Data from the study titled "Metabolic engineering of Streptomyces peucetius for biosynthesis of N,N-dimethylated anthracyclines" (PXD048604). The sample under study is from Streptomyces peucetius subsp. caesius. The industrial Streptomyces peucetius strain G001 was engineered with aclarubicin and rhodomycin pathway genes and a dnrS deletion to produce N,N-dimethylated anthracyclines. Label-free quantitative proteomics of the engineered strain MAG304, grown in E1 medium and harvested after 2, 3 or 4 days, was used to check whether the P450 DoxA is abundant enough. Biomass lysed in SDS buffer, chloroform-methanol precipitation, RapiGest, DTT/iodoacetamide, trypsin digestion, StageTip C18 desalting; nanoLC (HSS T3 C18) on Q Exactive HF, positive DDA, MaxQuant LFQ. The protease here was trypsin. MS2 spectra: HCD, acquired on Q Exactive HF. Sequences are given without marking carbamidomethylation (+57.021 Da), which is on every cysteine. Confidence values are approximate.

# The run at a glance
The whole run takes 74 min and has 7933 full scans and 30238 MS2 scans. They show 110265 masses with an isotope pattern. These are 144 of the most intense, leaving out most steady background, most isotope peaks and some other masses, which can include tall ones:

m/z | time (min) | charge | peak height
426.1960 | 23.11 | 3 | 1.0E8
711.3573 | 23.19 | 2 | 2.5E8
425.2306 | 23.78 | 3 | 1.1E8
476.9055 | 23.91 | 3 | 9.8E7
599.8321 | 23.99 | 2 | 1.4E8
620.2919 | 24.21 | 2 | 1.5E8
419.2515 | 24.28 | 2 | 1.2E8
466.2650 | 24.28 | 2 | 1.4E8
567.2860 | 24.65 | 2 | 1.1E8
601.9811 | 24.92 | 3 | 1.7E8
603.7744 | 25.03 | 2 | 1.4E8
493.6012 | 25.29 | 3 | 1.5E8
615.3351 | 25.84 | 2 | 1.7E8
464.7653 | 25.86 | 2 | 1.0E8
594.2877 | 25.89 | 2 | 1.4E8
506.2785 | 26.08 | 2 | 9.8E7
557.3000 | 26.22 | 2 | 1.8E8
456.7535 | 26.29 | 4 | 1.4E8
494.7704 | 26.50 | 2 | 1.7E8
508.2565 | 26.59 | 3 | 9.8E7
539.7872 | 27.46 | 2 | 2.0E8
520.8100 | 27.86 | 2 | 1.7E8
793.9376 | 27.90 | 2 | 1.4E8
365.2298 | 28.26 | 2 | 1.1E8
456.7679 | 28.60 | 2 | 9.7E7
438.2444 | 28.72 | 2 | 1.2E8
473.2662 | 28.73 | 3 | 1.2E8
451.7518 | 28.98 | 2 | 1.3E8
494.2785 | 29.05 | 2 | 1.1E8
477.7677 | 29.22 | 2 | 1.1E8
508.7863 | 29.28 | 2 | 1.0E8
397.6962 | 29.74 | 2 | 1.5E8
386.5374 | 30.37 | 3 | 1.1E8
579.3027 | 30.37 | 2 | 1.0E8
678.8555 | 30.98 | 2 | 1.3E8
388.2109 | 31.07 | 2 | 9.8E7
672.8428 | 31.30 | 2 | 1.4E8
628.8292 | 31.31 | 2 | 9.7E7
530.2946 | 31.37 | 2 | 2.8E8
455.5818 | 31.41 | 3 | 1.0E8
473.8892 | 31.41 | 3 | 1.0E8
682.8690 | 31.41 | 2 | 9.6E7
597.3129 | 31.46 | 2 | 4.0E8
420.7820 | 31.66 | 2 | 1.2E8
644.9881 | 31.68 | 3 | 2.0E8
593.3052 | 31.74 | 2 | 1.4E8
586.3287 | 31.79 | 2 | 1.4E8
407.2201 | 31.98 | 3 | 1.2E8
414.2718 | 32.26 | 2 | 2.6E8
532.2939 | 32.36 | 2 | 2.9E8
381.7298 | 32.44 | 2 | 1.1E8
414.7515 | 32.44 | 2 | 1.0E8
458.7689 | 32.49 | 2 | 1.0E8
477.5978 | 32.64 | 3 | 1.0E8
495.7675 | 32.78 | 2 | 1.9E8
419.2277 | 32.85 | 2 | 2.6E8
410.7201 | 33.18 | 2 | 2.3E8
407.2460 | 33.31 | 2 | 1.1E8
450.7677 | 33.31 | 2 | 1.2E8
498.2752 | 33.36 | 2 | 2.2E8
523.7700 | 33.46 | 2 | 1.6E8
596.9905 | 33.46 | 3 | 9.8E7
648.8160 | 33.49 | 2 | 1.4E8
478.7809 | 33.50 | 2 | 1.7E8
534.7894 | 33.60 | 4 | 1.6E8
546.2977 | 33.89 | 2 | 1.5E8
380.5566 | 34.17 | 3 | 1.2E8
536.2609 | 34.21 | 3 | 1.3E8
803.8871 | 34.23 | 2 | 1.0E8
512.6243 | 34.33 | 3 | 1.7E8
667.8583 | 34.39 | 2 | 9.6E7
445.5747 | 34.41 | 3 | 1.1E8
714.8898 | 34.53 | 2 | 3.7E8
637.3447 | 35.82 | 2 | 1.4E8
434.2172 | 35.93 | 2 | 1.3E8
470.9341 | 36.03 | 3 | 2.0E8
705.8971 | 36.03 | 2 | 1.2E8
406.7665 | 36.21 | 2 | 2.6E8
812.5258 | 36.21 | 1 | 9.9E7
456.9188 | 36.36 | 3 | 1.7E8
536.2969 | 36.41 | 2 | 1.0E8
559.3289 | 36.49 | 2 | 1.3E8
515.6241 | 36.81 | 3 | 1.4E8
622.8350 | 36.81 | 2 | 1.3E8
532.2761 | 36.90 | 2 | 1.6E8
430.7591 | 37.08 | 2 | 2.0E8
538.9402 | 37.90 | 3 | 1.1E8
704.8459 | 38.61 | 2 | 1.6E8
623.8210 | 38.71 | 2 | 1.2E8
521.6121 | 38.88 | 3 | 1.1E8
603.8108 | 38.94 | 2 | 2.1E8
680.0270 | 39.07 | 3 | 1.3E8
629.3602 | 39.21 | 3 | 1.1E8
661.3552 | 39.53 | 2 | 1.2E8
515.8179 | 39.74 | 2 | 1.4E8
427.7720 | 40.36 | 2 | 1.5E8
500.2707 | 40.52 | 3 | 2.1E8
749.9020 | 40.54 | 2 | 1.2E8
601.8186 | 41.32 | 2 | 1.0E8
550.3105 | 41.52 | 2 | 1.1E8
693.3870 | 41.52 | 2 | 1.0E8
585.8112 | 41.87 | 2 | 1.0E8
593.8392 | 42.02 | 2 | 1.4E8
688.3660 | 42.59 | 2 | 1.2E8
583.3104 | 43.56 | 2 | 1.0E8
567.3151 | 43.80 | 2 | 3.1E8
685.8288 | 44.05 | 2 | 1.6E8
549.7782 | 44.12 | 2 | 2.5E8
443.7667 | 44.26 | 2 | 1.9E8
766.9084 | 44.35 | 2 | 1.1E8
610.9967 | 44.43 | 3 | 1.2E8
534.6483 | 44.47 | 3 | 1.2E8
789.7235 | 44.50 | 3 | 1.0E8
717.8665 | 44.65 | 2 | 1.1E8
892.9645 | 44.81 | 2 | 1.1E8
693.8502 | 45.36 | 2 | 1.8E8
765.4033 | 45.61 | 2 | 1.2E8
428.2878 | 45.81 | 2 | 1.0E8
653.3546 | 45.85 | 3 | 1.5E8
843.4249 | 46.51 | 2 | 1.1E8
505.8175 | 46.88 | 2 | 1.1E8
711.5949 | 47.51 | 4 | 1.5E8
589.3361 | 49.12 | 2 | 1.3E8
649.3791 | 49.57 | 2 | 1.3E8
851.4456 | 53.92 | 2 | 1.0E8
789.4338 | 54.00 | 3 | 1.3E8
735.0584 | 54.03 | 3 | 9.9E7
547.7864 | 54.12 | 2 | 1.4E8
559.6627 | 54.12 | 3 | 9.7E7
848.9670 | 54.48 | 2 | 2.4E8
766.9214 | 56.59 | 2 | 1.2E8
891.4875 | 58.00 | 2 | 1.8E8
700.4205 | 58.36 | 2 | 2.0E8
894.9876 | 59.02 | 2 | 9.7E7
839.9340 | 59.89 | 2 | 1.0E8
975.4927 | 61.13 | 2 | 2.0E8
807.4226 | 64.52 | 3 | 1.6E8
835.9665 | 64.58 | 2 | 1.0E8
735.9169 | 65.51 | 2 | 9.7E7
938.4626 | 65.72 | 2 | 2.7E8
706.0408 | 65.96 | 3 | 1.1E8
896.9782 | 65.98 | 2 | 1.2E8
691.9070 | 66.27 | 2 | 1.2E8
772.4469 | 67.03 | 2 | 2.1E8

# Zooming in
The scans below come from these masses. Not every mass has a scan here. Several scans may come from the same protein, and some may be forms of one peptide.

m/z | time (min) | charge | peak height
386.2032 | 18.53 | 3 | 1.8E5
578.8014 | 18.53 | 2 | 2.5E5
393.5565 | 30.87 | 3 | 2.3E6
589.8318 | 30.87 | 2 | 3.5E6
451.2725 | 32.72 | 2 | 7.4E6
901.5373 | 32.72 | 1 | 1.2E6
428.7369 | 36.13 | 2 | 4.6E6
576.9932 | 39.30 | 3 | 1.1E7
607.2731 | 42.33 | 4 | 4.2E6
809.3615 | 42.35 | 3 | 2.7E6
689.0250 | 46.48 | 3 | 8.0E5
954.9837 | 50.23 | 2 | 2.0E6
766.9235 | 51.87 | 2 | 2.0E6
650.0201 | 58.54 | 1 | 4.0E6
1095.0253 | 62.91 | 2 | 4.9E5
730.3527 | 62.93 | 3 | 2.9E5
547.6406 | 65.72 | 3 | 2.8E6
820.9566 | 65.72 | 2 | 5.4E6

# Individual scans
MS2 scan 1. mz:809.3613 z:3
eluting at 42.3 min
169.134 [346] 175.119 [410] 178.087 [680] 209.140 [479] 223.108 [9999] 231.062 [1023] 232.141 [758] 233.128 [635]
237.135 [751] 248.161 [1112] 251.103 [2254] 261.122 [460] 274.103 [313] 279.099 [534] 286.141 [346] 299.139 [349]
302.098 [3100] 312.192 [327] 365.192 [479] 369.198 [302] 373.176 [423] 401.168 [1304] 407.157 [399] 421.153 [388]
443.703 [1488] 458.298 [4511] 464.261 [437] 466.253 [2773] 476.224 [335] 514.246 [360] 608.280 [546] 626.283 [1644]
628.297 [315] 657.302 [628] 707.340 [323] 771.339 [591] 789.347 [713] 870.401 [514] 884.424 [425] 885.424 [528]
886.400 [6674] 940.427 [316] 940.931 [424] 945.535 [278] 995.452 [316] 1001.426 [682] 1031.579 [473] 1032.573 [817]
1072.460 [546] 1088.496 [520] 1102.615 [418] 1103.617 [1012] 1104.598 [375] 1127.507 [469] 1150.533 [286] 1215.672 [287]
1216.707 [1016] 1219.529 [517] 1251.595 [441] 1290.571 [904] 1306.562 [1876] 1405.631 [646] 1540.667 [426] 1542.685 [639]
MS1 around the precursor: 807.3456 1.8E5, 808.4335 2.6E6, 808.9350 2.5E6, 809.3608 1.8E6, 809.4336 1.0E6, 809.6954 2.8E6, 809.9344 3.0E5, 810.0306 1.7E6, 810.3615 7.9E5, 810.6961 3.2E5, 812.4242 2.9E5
First choice: SYYDQGAVHVSFADPYCPHGR (0.99)
Explained peaks:
ion	m/z
y1	175.12
internal VH-CO	209.14
a2	223.11
y2	232.14
internal PY-CO	233.13
internal VH	237.14
b2	251.10
internal PY	261.12
internal YD	279.10
internal GAVH	365.19
y3	369.20
internal YDQ	407.16
internal PYC	421.15
y7++	443.70
y4	466.25
y5	626.28
y6	789.35
y7	886.40
y17-NH3++	940.93
y8	1001.43
y9	1072.46
y19++	1088.50
y10	1219.53
y11	1306.56
y12	1405.63
b14	1540.67
y13	1542.69
Probable co-eluting peptide: DDAVLASNTSAIPITK (2+, m/z 808.43): b2 231.06, y2 248.16, b3 302.10, b4 401.17, y4 458.30, y10 1031.58, y11 1102.62

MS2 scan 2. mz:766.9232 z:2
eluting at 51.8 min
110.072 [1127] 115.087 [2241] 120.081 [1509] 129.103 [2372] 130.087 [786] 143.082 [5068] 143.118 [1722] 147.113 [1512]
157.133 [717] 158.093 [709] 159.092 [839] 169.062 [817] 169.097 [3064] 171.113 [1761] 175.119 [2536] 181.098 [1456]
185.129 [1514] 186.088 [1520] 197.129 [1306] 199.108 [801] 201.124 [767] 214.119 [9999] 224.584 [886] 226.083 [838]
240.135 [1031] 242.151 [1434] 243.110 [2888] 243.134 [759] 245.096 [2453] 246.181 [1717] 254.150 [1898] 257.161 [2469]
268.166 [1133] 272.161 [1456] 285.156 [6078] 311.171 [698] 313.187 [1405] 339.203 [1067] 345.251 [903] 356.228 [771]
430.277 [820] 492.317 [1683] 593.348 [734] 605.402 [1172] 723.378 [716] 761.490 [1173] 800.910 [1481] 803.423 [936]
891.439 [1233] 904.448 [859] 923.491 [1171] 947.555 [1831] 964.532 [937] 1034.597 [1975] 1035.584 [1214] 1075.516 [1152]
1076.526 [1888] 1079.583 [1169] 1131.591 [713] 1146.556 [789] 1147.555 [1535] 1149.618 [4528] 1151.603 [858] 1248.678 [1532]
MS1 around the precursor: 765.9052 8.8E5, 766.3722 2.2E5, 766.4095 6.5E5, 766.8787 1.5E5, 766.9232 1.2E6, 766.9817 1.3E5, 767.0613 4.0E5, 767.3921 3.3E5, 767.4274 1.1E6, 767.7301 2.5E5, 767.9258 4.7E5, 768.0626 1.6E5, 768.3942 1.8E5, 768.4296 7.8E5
First choice: AAAAVDSGEGVLFVVK (0.99)
Protein: Dihydroxyacetone kinase subunit DhaK (dhaK, A0ABY6I3V5)
Explained peaks:
ion	m/z
a2	115.09
immonium F	120.08
y1-H2O	129.10
y1-NH3	130.09
b2	143.08
internal AV-CO	143.12
y1	147.11
internal AV	171.11
b3	214.12
internal AAV	242.15
y2	246.18
a4	257.16
b4	285.16
internal AAAV	313.19
y3	345.25
y4	492.32
y5	605.40
y7	761.49
y9	947.56
y10	1034.60
y11	1149.62
y12	1248.68

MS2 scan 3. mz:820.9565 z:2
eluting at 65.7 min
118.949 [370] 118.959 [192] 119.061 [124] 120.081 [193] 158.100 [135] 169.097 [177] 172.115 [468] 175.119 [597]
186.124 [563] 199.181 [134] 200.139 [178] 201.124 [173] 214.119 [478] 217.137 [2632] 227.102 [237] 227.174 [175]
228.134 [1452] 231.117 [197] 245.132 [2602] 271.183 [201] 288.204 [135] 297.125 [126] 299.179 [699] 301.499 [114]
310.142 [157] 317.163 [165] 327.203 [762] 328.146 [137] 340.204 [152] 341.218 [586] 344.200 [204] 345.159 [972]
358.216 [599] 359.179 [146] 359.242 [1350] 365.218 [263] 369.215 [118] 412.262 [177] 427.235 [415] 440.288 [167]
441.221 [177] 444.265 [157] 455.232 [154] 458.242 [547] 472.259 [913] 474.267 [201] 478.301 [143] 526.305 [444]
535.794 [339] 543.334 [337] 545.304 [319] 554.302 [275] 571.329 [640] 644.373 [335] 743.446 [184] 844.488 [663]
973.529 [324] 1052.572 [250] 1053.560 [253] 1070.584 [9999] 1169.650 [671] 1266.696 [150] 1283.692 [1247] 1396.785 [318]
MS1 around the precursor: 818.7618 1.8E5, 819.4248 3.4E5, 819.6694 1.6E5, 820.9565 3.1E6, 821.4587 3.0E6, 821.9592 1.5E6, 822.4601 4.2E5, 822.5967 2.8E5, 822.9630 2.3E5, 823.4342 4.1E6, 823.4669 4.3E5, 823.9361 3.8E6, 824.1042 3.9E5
First choice: MLINVPETVVADALR (0.99)
Protein: Dihydroxyacetone kinase subunit DhaK (dhaK, A0ABY6I3V5)
Explained peaks:
ion	m/z
y1	175.12
internal NV-CO	186.12
internal LI-CO	199.18
internal IN-CO	200.14
internal TV	201.12
internal NV	214.12
a2	217.14
internal PE	227.10
internal LI	227.17
internal IN	228.13
b2	245.13
y2	288.20
internal INV	327.20
b3-H2O	340.20
internal LIN	341.22
b3	358.22
y3	359.24
internal LINV	440.29
a4	444.27
b4-NH3	455.23
b4	472.26
y4	474.27
y10++	535.79
a5	543.33
y5	545.30
b5-NH3	554.30
b5	571.33
y6	644.37
y7	743.45
y8	844.49
y9	973.53
y10-H2O	1052.57
y10-NH3	1053.56
y10	1070.58
y11	1169.65
y12	1283.69
y13	1396.79

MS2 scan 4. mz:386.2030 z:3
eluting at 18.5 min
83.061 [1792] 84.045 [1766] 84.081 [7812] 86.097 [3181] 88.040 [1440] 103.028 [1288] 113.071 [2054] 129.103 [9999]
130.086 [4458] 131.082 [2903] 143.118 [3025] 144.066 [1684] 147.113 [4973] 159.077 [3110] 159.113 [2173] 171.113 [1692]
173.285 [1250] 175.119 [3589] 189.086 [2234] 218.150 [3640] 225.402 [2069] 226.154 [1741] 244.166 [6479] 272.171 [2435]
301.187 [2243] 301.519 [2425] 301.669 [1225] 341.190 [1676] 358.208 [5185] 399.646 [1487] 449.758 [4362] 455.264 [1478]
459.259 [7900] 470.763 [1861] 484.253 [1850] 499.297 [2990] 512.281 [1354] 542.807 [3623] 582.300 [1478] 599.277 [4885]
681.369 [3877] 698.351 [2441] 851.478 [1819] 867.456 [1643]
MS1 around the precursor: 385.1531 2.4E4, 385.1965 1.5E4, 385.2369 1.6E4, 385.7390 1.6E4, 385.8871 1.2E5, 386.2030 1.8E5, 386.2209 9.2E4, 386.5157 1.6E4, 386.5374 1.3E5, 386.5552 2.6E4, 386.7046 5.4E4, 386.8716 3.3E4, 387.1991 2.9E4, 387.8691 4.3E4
First choice: DTRPEVTGGPK (0.99)
Explained peaks:
ion	m/z
immonium E-H2O	84.05
immonium K-NH3	84.08
a1	88.04
y1-H2O	129.10
y1-NH3	130.09
y1	147.11
a2	189.09
y2-H2O	226.15
y2	244.17
y3	301.19
y4	358.21
y5	459.26
y9++	470.76
internal TRPE	484.25
y10-H2O++	512.28
b5	599.28
b6	698.35

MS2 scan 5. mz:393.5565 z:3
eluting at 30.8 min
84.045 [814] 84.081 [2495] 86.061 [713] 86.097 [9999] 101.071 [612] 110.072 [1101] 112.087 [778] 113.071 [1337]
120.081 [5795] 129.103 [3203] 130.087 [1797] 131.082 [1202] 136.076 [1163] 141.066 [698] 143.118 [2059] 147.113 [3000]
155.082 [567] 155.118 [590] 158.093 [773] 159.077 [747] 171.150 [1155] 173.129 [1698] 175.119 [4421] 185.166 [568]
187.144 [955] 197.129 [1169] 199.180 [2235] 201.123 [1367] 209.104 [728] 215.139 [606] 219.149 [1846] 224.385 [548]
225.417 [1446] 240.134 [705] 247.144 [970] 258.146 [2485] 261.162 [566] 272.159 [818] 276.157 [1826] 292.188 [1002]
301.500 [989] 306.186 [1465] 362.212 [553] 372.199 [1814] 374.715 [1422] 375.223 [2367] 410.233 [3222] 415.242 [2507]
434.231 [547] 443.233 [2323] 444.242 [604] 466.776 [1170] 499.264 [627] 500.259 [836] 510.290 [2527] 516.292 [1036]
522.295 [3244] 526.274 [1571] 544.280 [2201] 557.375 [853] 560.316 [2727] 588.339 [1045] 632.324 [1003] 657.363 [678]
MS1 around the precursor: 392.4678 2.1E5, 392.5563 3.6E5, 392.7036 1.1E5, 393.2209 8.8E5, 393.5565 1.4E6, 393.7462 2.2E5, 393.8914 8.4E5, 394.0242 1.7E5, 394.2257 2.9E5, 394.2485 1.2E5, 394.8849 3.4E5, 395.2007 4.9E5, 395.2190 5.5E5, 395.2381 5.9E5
First choice: RGTGATLFVEK (0.99)
Protein: Dihydroxyacetone kinase subunit DhaK (dhaK, A0ABY6I3V5)
Explained peaks:
ion	m/z
immonium E-H2O	84.05
immonium K-NH3	84.08
immonium L/I	86.10
immonium R-NH3	112.09
immonium F	120.08
y1-H2O	129.10
y1-NH3	130.09
y1	147.11
b3++	158.09
y2-H2O	258.15
y2	276.16
b4	372.20
y3	375.22
a5	415.24
b5	443.23
a6	516.29
y4	522.30
b6-H2O	526.27
b6	544.28
b7	657.36

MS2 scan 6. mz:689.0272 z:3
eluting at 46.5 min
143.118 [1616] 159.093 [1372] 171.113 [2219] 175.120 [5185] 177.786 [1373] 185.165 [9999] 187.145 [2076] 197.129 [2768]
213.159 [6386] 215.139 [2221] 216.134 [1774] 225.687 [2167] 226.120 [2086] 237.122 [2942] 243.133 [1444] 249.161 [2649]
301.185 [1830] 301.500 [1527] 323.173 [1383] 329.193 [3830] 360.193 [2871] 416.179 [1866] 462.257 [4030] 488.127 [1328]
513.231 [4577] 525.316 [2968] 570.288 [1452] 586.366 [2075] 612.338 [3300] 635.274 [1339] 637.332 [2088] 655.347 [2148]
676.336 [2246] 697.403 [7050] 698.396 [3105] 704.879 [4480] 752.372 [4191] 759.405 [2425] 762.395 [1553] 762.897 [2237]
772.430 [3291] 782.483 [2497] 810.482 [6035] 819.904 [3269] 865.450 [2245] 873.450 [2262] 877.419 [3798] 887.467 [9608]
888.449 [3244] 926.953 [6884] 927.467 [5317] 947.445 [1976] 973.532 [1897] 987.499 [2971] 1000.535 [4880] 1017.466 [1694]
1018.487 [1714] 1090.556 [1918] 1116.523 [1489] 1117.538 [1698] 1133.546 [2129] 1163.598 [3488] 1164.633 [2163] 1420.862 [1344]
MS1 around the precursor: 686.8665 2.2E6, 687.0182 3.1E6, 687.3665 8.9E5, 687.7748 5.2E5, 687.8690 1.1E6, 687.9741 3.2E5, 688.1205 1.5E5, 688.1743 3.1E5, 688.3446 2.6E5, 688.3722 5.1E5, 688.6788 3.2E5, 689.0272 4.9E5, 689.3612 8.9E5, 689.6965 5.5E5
First choice: VLVDDDVAVTDSLYTAGRR (0.99)
Protein: Dihydroxyacetone kinase subunit DhaK (dhaK, A0ABY6I3V5)
Explained peaks:
ion	m/z
y1	175.12
a2	185.17
b2	213.16
y8++	462.26
y10++	570.29
y12++	655.35
y13++	704.88
y14++	762.40
y14++ isotope	762.90
y15++	819.90
y16++	877.42
y17++	926.95

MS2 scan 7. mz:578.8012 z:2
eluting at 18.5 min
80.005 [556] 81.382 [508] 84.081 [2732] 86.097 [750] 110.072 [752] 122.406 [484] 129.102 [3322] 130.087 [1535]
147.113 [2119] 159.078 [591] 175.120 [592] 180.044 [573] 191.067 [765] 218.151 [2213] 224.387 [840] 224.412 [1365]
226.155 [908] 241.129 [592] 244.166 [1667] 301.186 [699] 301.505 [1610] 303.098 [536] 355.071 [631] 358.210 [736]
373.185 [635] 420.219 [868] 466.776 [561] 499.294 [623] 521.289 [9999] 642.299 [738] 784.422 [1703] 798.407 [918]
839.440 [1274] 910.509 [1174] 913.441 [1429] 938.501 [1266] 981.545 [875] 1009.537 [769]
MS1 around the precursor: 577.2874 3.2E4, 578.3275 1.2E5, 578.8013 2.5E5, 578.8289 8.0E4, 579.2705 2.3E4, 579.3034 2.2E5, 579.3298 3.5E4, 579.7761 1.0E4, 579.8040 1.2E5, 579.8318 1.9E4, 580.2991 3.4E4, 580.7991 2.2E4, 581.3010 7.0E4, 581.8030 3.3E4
The same neutral mass as scan 4, at another charge and at about the same time. Shared peaks include that scan's y1, y2, y3 and y4.
First choice: DTRPEVTGGPK (0.99)
Explained peaks:
ion	m/z
immonium K-NH3	84.08
y1-H2O	129.10
y1-NH3	130.09
y1	147.11
internal TG	159.08
y2-H2O	226.16
y2	244.17
y3	301.19
y4	358.21
b3	373.19
y10++	521.29
y8	784.42
b9	913.44

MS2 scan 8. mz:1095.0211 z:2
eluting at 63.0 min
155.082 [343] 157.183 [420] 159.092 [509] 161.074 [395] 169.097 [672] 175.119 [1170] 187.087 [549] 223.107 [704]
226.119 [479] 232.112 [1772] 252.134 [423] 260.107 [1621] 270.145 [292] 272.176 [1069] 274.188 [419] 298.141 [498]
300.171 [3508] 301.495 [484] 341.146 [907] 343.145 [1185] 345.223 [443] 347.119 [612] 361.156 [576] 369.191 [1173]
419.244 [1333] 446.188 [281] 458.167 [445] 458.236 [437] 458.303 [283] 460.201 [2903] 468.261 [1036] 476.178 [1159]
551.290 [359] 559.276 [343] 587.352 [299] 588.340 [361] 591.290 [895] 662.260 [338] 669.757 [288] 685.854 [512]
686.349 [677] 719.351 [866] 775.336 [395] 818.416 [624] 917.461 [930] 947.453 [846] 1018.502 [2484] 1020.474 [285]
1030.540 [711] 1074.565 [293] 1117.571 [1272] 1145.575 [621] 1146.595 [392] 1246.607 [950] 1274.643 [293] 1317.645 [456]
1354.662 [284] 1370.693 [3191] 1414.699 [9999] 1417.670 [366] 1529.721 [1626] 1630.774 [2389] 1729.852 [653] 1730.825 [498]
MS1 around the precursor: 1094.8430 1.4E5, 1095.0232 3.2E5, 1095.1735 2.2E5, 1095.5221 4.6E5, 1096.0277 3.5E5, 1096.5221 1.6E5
First choice: LWCVTDPAEVAEVQGDLMR (0.99)
Explained peaks:
ion	m/z
immonium W	159.09
internal PA	169.10
y1	175.12
internal CV-CO	232.11
internal CV	260.11
a2	272.18
internal PAE	298.14
b2	300.17
internal CVT-H2O	343.15
internal WC	347.12
internal CVT	361.16
y3	419.24
internal WCV	446.19
b3	460.20
internal CVTD	476.18
b4	559.28
y5	591.29
y6	719.35
b6	775.34
y7	818.42
y8	947.45
y9	1018.50
y10	1117.57
y11	1246.61
y12	1317.65
y13	1414.70
y14	1529.72
y15	1630.77
y16	1729.85

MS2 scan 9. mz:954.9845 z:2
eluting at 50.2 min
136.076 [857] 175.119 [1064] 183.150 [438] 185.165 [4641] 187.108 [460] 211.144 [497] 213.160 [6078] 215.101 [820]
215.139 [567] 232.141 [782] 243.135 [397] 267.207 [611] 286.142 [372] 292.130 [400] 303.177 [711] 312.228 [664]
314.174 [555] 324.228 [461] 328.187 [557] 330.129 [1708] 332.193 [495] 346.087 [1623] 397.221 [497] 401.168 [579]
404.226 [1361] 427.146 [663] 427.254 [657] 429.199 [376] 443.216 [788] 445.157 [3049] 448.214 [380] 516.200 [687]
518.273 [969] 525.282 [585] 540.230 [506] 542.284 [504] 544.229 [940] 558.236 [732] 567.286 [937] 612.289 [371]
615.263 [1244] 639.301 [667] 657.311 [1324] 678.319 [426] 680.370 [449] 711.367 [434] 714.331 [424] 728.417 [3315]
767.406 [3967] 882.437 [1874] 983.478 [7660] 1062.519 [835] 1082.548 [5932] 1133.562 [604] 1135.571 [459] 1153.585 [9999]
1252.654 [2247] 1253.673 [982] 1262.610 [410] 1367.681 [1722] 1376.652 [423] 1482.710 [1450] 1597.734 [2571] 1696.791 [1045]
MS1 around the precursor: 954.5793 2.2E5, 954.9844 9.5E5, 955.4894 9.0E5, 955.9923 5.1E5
First choice: VLVDDDVAVTDSLYTAGR (0.99)
Protein: Dihydroxyacetone kinase subunit DhaK (dhaK, A0ABY6I3V5)
Explained peaks:
ion	m/z
immonium Y	136.08
y1	175.12
a2	185.17
internal VD-CO	187.11
b2	213.16
internal VD	215.10
y2	232.14
internal DVA	286.14
y3	303.18
b3	312.23
internal LVD	328.19
internal VDD	330.13
internal DDD	346.09
internal DDVA	401.17
y4	404.23
b4	427.25
internal LVDD	443.22
internal VDDD	445.16
b5	542.28
y5	567.29
b6-H2O	639.30
b6	657.31
y6	680.37
y7	767.41
y8	882.44
y9	983.48
y10	1082.55
y11-H2O	1135.57
y11	1153.59
y12	1252.65
y13	1367.68
y14	1482.71
y15	1597.73
y16	1696.79
Probable co-eluting peptide: ELYQNEAGDLVMVASDR (2+, m/z 955.45): b2 243.14, y4 448.21, y6 678.32, y10 1062.52, y11 1133.56, y12 1262.61, y13 1376.65

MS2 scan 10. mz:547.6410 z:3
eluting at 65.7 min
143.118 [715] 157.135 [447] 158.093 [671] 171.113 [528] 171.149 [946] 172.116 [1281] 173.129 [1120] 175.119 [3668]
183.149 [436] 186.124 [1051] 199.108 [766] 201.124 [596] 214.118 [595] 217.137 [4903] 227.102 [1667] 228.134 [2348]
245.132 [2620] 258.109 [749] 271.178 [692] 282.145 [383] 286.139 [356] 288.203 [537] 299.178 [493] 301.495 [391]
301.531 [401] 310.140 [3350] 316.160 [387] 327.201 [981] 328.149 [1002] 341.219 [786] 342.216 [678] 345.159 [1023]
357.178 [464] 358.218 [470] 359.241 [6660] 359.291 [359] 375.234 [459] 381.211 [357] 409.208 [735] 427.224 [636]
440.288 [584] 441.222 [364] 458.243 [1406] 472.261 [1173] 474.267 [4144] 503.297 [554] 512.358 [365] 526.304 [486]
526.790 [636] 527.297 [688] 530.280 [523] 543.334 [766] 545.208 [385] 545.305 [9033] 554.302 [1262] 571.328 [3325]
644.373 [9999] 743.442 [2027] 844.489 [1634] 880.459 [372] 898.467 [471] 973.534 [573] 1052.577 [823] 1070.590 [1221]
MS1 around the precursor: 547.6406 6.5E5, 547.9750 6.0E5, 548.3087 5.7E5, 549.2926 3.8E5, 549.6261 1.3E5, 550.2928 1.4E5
The same neutral mass as scan 3, at another charge and at about the same time. The peaks in common include that scan's y3, y4, y5, y6, y7, y8, y9 and y10.
First choice: MLINVPETVVADALR (0.99)
Protein: Dihydroxyacetone kinase subunit DhaK (dhaK, A0ABY6I3V5)
Explained peaks:
ion	m/z
internal VA-CO	143.12
y1-NH3	158.09
internal VA	171.11
internal TV-CO	173.13
y1	175.12
internal NV-CO	186.12
internal PE-CO	199.11
internal TV	201.12
internal NV	214.12
a2	217.14
internal PE	227.10
internal IN	228.13
b2	245.13
internal ADA	258.11
y2-NH3	271.18
internal VAD	286.14
y2	288.20
internal PET-H2O	310.14
internal INV	327.20
internal PET	328.15
internal LIN	341.22
y3-NH3	342.22
internal VADA	357.18
b3	358.22
y3	359.24
internal LINV	440.29
b4	472.26
y4	474.27
y10-H2O++	526.79
y5-H2O	527.30
a5	543.33
y5	545.31
b5-NH3	554.30
b5	571.33
y6	644.37
y7	743.44
y8	844.49
b8-H2O	880.46
b8	898.47
y9	973.53
y10-H2O	1052.58
y10	1070.59

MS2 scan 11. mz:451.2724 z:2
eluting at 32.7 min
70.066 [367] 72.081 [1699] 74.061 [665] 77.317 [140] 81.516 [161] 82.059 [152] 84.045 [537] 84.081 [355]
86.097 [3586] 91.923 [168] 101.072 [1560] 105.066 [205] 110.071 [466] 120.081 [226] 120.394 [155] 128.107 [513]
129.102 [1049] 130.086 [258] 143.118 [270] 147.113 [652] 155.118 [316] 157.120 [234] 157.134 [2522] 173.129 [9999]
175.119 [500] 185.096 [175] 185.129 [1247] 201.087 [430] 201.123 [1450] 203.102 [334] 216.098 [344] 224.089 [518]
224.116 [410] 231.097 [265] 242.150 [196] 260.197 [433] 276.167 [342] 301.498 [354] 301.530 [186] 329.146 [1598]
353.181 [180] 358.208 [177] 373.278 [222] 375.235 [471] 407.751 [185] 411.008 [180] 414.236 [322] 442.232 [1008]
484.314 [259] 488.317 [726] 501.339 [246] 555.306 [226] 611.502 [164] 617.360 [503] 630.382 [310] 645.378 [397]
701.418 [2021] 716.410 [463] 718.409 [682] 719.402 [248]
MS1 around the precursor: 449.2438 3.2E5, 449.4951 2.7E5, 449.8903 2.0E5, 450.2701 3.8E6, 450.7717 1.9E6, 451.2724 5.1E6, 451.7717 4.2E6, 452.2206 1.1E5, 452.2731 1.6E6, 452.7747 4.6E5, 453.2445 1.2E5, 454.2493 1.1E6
First choice: TVAEQLIK (0.99)
Explained peaks:
ion	m/z
immonium V	72.08
a1	74.06
immonium E-H2O	84.05
immonium K-NH3	84.08
immonium L/I	86.10
immonium Q	101.07
y1-H2O	129.10
y1-NH3	130.09
y1	147.11
a2	173.13
internal AE	201.09
b2	201.12
internal QL	242.15
y2	260.20
internal AEQ	329.15
y3	373.28
internal AEQL	442.23
y4-NH3	484.31
y4	501.34
y5	630.38
y6	701.42

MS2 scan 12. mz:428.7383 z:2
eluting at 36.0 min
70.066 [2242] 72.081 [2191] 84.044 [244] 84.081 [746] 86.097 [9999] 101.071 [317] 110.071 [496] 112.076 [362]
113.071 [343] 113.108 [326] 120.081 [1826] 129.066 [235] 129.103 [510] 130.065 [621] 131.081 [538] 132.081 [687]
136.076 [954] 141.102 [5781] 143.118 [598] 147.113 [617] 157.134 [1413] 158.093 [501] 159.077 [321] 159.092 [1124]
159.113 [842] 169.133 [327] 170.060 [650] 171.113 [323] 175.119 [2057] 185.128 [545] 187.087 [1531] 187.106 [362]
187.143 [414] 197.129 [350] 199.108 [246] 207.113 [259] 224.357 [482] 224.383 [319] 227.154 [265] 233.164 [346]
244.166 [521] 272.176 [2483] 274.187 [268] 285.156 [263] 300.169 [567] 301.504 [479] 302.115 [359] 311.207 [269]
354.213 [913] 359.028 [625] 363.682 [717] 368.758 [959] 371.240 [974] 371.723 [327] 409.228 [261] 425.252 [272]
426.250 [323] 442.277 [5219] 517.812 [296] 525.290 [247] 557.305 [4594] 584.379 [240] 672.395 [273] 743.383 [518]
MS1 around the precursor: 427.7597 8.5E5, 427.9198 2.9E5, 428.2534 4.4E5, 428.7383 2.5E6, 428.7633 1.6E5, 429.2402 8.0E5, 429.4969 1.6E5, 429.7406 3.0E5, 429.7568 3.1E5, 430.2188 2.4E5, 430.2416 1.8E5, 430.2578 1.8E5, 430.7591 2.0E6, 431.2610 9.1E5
First choice: LWDAPVR (0.99)
Protein: Dihydroxyacetone kinase subunit DhaK (dhaK, A0ABY6I3V5)
Explained peaks:
ion	m/z
immonium P	70.07
immonium V	72.08
immonium L/I	86.10
y1-NH3	158.09
immonium W	159.09
internal PV-CO	169.13
y1	175.12
internal PV	197.13
a2	272.18
y2	274.19
b2	300.17
internal WD	302.12
y3-NH3	354.21
y6-NH3++	363.68
y3	371.24
y4-NH3	425.25
y4	442.28
y5	557.31
y6	743.38

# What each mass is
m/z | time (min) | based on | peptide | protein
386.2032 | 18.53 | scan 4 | DTRPEVTGGPK | -
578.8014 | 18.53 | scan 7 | DTRPEVTGGPK | -
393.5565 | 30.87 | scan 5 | RGTGATLFVEK | dhaK
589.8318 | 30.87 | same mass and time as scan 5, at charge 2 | RGTGATLFVEK | dhaK
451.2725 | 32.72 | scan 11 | TVAEQLIK | -
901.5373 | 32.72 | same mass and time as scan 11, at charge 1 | TVAEQLIK | -
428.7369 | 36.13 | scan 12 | LWDAPVR | dhaK
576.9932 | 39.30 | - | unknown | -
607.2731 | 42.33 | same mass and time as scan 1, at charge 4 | SYYDQGAVHVSFADPYCPHGR | -
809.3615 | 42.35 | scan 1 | SYYDQGAVHVSFADPYCPHGR | -
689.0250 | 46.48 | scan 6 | VLVDDDVAVTDSLYTAGRR | dhaK
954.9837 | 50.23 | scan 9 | VLVDDDVAVTDSLYTAGR | dhaK
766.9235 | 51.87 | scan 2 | AAAAVDSGEGVLFVVK | dhaK
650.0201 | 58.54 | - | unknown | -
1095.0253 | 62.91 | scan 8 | LWCVTDPAEVAEVQGDLMR | -
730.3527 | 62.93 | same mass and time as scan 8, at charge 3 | LWCVTDPAEVAEVQGDLMR | -
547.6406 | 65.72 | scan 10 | MLINVPETVVADALR | dhaK
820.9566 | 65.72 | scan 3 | MLINVPETVVADALR | dhaK

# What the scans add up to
- Scans 2, 3, 5, 6, 9, 10 and 12: 6 peptides of Dihydroxyacetone kinase subunit DhaK (dhaK, A0ABY6I3V5). These scans cover residues 3-17, 89-104, 130-158 and 316-322 of its 330 residues.